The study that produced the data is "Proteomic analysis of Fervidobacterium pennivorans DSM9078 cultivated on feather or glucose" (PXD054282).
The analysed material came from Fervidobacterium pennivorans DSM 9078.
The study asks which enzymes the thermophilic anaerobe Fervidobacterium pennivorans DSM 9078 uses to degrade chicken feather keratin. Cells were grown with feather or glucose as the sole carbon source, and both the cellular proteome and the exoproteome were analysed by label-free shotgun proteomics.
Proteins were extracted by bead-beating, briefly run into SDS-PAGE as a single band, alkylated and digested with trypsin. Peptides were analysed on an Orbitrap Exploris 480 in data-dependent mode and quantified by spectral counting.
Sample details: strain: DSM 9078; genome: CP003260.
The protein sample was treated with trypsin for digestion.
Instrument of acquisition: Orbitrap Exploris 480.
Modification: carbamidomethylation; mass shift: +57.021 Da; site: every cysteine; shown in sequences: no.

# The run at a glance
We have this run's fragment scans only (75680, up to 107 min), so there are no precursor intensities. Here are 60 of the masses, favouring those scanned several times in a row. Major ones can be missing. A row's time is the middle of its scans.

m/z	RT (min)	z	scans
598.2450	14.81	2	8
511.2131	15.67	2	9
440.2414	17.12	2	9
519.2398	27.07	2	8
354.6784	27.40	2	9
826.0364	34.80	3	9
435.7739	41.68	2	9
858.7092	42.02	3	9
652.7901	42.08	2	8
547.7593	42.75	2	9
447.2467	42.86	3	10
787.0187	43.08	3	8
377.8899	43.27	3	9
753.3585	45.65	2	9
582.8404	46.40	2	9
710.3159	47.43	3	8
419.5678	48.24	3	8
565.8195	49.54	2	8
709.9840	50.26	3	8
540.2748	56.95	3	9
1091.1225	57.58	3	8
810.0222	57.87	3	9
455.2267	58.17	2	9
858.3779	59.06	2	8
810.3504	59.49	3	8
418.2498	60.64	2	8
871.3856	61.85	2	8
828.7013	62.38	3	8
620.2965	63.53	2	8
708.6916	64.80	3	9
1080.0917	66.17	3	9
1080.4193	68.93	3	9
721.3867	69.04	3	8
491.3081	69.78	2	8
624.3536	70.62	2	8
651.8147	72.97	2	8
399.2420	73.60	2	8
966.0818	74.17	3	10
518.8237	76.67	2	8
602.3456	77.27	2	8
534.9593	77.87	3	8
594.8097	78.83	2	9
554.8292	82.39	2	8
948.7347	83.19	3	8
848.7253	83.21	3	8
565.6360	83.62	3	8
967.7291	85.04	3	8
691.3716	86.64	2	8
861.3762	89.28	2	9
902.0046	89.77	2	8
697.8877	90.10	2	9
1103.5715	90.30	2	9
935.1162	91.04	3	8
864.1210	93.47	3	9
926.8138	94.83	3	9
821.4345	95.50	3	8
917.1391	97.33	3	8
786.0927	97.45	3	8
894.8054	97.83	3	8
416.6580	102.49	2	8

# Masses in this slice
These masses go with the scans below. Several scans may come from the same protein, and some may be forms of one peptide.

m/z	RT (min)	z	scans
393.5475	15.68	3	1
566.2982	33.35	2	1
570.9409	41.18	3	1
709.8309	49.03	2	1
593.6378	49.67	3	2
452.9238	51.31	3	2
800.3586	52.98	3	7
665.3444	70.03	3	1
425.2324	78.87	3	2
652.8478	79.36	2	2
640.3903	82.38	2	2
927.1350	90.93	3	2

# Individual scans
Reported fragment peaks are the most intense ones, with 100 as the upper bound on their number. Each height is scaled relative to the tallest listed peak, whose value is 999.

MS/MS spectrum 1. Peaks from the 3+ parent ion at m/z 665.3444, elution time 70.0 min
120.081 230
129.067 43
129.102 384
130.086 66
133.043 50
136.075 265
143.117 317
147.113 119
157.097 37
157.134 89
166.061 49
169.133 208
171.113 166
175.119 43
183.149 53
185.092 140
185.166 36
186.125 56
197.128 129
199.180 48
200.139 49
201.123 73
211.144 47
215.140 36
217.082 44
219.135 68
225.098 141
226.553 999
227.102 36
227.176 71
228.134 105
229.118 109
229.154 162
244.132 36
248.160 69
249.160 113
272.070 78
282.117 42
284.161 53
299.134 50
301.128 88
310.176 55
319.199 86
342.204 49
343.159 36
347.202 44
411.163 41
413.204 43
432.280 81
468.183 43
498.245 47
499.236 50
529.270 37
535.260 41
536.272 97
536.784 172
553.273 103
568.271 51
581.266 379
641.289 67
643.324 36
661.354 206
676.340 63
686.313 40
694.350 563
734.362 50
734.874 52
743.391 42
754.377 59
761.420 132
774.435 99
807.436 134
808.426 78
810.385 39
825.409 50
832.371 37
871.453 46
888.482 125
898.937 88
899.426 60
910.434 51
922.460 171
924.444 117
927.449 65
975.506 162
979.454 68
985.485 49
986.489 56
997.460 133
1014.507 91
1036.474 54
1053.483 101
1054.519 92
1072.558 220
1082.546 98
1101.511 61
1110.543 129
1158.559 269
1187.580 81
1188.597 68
Sequence: SHGEGLLIDPSNINDIATK [0.99]
From: sucrose-phosphate synthase (Ferpe_0508, H9UAV3)
Ions assigned:
129.102	y1-H2O
130.086	y1-NH3
147.113	y1
225.098	b2
248.160	y2
282.117	b3
299.134	internal PSN
319.199	y3
342.204	internal LID
343.159	internal IND
411.163	b4
413.204	internal IDPS
432.280	y4
468.183	b5
536.784	y10++
553.273	a6
581.266	b6
641.289	internal PSNIND
661.354	y6
676.340	b7-H2O
694.350	b7
774.435	y7
807.436	b8
871.453	y8-NH3
888.482	y8
922.460	b9
975.506	y9
1072.558	y10
1187.580	y11

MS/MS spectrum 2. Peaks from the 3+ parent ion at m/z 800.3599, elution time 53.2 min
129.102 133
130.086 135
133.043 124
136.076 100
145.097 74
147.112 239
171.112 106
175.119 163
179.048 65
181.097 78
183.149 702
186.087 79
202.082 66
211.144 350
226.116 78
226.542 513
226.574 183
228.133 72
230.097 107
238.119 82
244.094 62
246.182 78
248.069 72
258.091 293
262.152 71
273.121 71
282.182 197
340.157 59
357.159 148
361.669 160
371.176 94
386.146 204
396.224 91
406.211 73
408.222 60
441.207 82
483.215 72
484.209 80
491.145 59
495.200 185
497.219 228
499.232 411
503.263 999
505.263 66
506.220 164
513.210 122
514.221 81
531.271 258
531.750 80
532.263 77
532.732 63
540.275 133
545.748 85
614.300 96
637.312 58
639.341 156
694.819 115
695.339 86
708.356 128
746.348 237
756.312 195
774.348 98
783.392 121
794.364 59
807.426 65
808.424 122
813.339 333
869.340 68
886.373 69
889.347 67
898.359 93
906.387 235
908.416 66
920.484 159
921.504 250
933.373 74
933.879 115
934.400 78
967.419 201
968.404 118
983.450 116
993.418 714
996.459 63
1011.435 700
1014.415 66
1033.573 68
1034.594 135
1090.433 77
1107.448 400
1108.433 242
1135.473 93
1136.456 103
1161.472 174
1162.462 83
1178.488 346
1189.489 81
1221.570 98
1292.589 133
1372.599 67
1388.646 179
Sequence: no peptide assigned

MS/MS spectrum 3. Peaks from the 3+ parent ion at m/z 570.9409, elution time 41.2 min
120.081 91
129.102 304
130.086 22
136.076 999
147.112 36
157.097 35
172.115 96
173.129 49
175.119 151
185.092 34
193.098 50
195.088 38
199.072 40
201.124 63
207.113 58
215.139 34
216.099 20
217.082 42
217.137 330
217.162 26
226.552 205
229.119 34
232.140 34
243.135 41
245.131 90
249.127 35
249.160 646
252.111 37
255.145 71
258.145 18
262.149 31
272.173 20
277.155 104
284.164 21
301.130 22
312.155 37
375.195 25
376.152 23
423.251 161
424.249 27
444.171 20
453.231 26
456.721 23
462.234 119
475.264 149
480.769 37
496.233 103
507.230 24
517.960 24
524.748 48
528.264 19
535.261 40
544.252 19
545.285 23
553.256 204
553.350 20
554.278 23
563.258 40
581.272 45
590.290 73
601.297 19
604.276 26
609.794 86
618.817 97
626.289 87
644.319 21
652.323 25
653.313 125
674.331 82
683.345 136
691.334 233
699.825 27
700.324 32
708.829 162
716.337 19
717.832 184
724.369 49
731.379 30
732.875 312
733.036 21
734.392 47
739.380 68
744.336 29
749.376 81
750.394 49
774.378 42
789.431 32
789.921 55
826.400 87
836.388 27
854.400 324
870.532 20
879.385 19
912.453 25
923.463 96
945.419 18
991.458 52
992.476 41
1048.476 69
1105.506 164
Sequence: YIESLGGHYTDNVSR [0.99]
From: DNA ligase (ligA, H9UB41)
Ions assigned:
136.076	imm Y
173.129	internal SL-CO
175.119	y1
195.088	internal GH
199.072	internal ES-H2O
201.124	internal SL
215.139	internal IE-CO
217.082	internal ES
243.135	internal IE
249.160	a2
252.111	internal GGH
258.145	internal SLG
262.149	y2
277.155	b2
301.130	internal HY
475.264	y4
496.233	y8++
524.748	y9++
544.252	y10-H2O++
553.256	y10++
590.290	y5
609.794	y11++
653.313	y12++
691.334	y6
708.829	y13-H2O++
716.337	b13-H2O++
717.832	y13++
774.378	y14++
836.388	y7-H2O
854.400	y7
991.458	y8
1048.476	y9
1105.506	y10

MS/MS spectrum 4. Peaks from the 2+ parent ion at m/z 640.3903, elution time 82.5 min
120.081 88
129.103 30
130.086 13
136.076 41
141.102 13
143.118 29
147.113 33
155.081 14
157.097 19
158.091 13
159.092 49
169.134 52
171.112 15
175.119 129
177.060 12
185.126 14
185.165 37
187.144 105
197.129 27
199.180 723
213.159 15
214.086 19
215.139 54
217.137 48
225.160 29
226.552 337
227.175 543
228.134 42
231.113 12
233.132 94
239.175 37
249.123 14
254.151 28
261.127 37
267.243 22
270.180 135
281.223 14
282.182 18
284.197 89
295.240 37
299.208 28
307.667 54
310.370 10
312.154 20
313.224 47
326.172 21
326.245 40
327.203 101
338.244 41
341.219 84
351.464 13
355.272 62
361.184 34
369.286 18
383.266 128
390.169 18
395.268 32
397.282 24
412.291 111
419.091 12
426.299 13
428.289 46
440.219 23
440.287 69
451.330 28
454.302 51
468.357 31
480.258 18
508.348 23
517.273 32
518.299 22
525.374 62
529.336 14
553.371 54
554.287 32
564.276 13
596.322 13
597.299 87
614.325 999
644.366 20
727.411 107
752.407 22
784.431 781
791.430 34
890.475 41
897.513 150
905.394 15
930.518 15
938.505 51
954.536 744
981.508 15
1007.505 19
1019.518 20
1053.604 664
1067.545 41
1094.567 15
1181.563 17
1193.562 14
Sequence: LIVGLGIPGVGER [0.99]
From: DNA ligase (ligA, H9UB41)
Ions assigned:
129.103	internal VG-CO
143.118	internal GL-CO
155.081	internal PG
157.097	internal VG
158.091	y1-NH3
171.112	internal GL
175.119	y1
185.165	internal IV-CO
199.180	a2
213.159	internal IV
227.175	b2
228.134	internal GLG
254.151	internal PGV
270.180	internal IVG
284.197	internal LGI
307.667	y6++
326.245	b3
327.203	internal VGLG
341.219	internal GLGI
355.272	a4
361.184	y3
383.266	b4
517.273	y5
518.299	y11-H2O++
525.374	a6
553.371	b6
597.299	y6-NH3
614.325	y6
727.411	y7
784.431	y8
897.513	y9
954.536	y10
1053.604	y11

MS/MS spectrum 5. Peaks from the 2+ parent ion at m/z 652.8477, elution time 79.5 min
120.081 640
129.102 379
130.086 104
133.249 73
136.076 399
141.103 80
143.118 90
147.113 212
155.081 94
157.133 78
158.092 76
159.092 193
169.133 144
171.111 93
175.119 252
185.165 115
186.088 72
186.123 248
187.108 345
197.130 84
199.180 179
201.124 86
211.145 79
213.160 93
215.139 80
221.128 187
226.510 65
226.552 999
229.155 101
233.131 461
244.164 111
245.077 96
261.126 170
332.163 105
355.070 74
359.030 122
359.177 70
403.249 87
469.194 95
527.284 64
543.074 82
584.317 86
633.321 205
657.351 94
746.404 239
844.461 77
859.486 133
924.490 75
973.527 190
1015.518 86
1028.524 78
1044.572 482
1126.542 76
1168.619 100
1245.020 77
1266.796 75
Sequence: M(+15.99)IANILSEIER [0.99]
From: DNA ligase (ligA, H9UB41)
Ions assigned:
158.092	y1-NH3
175.119	y1
197.130	b2-CH4SO
233.131	a2
261.126	b2
332.163	b3
633.321	y5
746.404	y6
859.486	y7
973.527	y8
1044.572	y9

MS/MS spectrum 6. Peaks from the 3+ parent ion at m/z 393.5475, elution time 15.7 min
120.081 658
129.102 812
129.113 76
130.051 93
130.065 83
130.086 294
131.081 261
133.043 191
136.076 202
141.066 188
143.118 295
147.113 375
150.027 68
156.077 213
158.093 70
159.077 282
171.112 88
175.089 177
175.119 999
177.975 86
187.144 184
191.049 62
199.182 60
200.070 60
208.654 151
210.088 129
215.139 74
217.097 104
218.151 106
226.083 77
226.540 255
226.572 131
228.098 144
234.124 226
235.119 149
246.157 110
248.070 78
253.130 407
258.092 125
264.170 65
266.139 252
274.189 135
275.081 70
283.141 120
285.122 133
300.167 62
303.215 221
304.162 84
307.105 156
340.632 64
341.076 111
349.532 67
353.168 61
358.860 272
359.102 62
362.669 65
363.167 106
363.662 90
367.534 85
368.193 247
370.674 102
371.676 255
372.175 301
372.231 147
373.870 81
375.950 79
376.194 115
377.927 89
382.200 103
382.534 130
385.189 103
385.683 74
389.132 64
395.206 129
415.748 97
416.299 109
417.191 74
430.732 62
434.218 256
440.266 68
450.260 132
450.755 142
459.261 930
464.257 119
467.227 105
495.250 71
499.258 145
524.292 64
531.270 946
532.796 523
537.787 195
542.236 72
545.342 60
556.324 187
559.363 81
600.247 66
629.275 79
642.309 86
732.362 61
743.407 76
Sequence: NFSREEIKR [0.99]
From: DNA ligase (ligA, H9UB41)
Ions assigned:
120.081	imm F
129.113	imm R
158.093	y1-NH3
175.119	y1
208.654	y3++
234.124	a2
253.130	b4++
264.170	y4-H2O++
303.215	y2
372.175	internal EEI
415.748	y6++
416.299	y3
450.260	y7-H2O++
450.755	y7-NH3++
459.261	y7++
532.796	y8++
545.342	y4

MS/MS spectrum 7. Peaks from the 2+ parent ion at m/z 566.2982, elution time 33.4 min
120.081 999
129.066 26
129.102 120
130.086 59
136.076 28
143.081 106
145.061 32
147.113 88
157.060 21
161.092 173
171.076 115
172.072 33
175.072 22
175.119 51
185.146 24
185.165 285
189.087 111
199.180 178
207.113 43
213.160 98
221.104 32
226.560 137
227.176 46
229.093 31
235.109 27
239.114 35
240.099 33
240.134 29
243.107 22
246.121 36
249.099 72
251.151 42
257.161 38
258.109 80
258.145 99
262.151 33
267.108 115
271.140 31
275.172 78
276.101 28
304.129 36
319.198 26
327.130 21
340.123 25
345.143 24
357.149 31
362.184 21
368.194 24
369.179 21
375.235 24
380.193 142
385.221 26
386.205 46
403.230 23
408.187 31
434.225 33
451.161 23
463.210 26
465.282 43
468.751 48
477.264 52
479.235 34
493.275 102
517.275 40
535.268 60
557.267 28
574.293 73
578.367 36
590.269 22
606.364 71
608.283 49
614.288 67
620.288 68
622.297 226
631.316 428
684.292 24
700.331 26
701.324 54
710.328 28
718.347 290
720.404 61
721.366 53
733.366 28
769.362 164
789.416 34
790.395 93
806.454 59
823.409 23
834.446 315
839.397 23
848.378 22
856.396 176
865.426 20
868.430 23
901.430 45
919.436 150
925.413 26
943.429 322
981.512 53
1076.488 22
Sequence: LVEGIGEDTAK [0.90]
From: DNA ligase (ligA, H9UB41)
Ions assigned:
129.102	y1-H2O
130.086	y1-NH3
147.113	y1
185.165	a2
213.160	b2
319.198	y3
434.225	y4
620.288	y6
733.366	y7
790.395	y8
901.430	y9-H2O
919.436	y9

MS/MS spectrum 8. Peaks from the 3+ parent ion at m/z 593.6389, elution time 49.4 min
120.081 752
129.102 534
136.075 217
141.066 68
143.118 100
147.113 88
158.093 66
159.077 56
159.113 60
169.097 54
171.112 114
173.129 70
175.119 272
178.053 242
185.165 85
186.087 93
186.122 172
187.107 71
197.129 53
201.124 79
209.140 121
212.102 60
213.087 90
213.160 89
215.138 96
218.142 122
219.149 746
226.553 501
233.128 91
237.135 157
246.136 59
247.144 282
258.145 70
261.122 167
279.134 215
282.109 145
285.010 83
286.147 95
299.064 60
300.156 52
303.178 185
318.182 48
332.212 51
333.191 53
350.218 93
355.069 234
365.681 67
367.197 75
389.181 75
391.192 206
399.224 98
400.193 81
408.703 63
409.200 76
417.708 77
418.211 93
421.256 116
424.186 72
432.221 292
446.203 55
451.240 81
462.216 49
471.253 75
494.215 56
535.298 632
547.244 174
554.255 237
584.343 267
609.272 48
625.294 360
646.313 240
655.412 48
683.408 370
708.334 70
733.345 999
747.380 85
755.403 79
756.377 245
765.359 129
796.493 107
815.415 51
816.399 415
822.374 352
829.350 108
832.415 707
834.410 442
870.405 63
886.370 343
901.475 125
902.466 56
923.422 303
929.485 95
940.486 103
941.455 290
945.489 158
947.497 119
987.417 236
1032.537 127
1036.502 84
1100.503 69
Sequence: HVLANPDSIVSVDEQR [0.99]
From: sucrose-phosphate synthase (Ferpe_0508, H9UAV3)
Ions assigned:
158.093	y1-NH3
175.119	y1
209.140	a2
237.135	b2
286.147	y2-NH3
303.178	y2
332.212	b3-H2O
350.218	b3
365.681	b7-NH3++
408.703	b8-H2O++
409.200	b8-NH3++
417.708	b8++
421.256	b4
432.221	y3
535.298	b5
547.244	y4
646.313	y5
733.345	y6
747.380	b7
816.399	b8-H2O
832.415	y7
834.410	b8
929.485	b9-H2O
945.489	y8
947.497	b9
1032.537	y9

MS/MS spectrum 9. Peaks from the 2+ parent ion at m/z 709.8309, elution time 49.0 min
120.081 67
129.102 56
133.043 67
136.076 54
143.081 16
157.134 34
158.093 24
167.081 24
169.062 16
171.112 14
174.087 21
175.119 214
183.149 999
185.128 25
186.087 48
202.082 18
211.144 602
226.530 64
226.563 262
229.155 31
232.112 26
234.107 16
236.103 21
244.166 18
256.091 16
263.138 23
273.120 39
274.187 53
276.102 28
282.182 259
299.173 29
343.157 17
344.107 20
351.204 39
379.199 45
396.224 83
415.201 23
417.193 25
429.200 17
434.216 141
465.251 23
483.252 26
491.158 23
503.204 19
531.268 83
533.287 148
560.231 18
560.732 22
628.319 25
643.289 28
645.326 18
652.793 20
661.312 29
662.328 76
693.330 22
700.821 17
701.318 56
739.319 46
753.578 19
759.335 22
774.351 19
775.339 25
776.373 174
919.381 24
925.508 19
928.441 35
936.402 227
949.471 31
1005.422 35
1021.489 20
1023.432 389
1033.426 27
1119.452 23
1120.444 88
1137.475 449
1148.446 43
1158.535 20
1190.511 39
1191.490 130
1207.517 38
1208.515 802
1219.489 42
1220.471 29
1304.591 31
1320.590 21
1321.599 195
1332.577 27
Sequence: no reliable match

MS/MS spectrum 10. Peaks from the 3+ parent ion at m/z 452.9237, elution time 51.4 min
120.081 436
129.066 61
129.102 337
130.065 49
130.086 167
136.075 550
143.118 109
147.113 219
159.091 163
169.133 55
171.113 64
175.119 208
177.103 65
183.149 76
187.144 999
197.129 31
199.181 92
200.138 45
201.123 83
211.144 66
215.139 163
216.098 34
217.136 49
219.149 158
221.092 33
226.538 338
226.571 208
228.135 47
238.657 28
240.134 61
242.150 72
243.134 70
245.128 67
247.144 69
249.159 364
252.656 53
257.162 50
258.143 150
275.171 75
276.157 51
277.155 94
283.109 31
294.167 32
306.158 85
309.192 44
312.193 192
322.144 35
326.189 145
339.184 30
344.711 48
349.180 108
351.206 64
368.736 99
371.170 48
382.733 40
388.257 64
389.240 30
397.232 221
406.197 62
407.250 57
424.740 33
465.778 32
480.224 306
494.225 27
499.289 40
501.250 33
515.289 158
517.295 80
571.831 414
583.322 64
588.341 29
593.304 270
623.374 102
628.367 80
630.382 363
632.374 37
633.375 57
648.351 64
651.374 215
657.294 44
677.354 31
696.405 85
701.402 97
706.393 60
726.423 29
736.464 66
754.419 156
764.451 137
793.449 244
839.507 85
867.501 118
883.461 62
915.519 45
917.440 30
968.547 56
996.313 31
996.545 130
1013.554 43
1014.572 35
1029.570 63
Sequence: HRLPFIIMSSR [0.99]
From: sucrose-phosphate synthase (Ferpe_0508, H9UAV3)
Ions assigned:
120.081	imm F
175.119	y1
245.128	y2-NH3
252.656	b4++
276.157	b2-H2O
294.167	b2
326.189	b5++
349.180	y3
382.733	b6++
389.240	b3-H2O
407.250	b3
480.224	y4
583.322	b10-NH3++
593.304	y5
623.374	a5
651.374	b5
706.393	y6
736.464	a6
764.451	b6
Likely interfering peptide: TLINLREQLEK (3+, m/z 452.93): y1 147.113, b2 215.139, y4 517.295, y7 915.519, b8 968.547, y8 1029.570

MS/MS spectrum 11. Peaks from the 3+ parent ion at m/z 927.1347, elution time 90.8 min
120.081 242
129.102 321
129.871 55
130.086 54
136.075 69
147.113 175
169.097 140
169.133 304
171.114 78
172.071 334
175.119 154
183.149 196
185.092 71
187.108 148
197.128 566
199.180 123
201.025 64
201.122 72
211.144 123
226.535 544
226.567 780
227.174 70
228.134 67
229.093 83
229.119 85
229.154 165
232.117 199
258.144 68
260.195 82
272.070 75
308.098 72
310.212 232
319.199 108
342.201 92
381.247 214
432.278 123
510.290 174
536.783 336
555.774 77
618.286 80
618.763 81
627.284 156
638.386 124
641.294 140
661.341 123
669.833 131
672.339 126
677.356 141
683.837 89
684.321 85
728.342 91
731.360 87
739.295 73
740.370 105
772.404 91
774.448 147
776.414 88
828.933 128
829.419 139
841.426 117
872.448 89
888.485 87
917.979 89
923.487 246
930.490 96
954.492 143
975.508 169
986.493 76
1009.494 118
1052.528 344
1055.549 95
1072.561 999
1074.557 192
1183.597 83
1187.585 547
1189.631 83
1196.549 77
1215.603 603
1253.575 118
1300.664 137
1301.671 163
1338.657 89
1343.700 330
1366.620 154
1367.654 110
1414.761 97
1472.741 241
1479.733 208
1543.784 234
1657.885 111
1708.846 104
Relative to scan 1, the neutral mass is about 785.37 Da heavier. Shared peaks include that scan's y4, y6, y7, y8, y9, y10, y10++ and y11. Moved by the same mass: scan 1's b4 to 1196.549 (b12 here), b5 to 1253.575 (b13 here), b6 to 1366.620 (b14 here), b7 to 1479.733 (b15 here).
Sequence: NGGPAEIFSHGEGLLIDPSNINDIATK [0.99]
From: sucrose-phosphate synthase (Ferpe_0508, H9UAV3)
Ions assigned:
120.081	imm F
129.102	y1-H2O
130.086	y1-NH3
147.113	y1
172.071	b2
229.093	b3
319.199	y3
342.201	internal LID
432.278	y4
536.783	y10++
618.286	b13-H2O++
618.763	b13-NH3++
627.284	b13++
661.341	y6
731.360	b15-H2O++
740.370	b15++
774.448	y7
888.485	y8
975.508	y9
1055.549	y10-NH3
1072.561	y10
1183.597	y22-NH3++
1187.585	y11
1196.549	b12
1253.575	b13
1300.664	y12
1301.671	y12 isotope
1366.620	b14
1479.733	b15

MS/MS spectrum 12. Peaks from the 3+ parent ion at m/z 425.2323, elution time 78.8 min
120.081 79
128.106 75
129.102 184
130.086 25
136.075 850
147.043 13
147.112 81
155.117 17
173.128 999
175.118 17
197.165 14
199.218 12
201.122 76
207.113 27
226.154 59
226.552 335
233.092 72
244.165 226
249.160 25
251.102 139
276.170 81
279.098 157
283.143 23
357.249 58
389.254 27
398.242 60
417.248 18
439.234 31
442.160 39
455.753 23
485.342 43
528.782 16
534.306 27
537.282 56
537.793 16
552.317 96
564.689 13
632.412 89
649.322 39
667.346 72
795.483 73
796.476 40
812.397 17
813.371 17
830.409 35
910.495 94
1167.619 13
Sequence: SIYDYFKLPK [0.99]
From: DNA ligase (ligA, H9UB41)
Ions assigned:
120.081	imm F
129.102	y1-H2O
130.086	y1-NH3
136.075	imm Y
147.112	y1
173.128	a2
201.122	b2
226.154	y2-H2O
244.165	y2
251.102	internal YD-CO
276.170	internal FK
279.098	internal YD
357.249	y3
389.254	internal FKL
398.242	y6++
439.234	internal YFK
442.160	internal YDY
455.753	y7++
485.342	y4
537.282	y8++
552.317	internal YFKL
632.412	y5
795.483	y6
910.495	y7

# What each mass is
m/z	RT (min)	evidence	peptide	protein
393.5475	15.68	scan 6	NFSREEIKR	ligA
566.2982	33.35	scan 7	LVEGIGEDTAK	ligA
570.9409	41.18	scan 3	YIESLGGHYTDNVSR	ligA
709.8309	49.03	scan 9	no label	-
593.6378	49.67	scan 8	HVLANPDSIVSVDEQR	sucrose-phosphate synthase (H9UAV3)
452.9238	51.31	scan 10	HRLPFIIMSSR	sucrose-phosphate synthase (H9UAV3)
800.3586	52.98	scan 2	no label	-
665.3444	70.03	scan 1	SHGEGLLIDPSNINDIATK	sucrose-phosphate synthase (H9UAV3)
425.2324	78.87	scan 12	SIYDYFKLPK	ligA
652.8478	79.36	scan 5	M(+15.99)IANILSEIER	ligA
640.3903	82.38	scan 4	LIVGLGIPGVGER	ligA
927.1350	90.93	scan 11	NGGPAEIFSHGEGLLIDPSNINDIATK	sucrose-phosphate synthase (H9UAV3)

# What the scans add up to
- Scans 1, 8, 10 and 11: 4 peptides of sucrose-phosphate synthase (Ferpe_0508, H9UAV3). These scans cover residues 259-269, 388-414 and 449-464 of its 475 residues.
- Scans 3, 4, 5, 6, 7 and 12: 6 peptides of DNA ligase (ligA, H9UB41). These scans cover residues 487-497, 506-518, 543-563 and 602-625 of its 672 residues.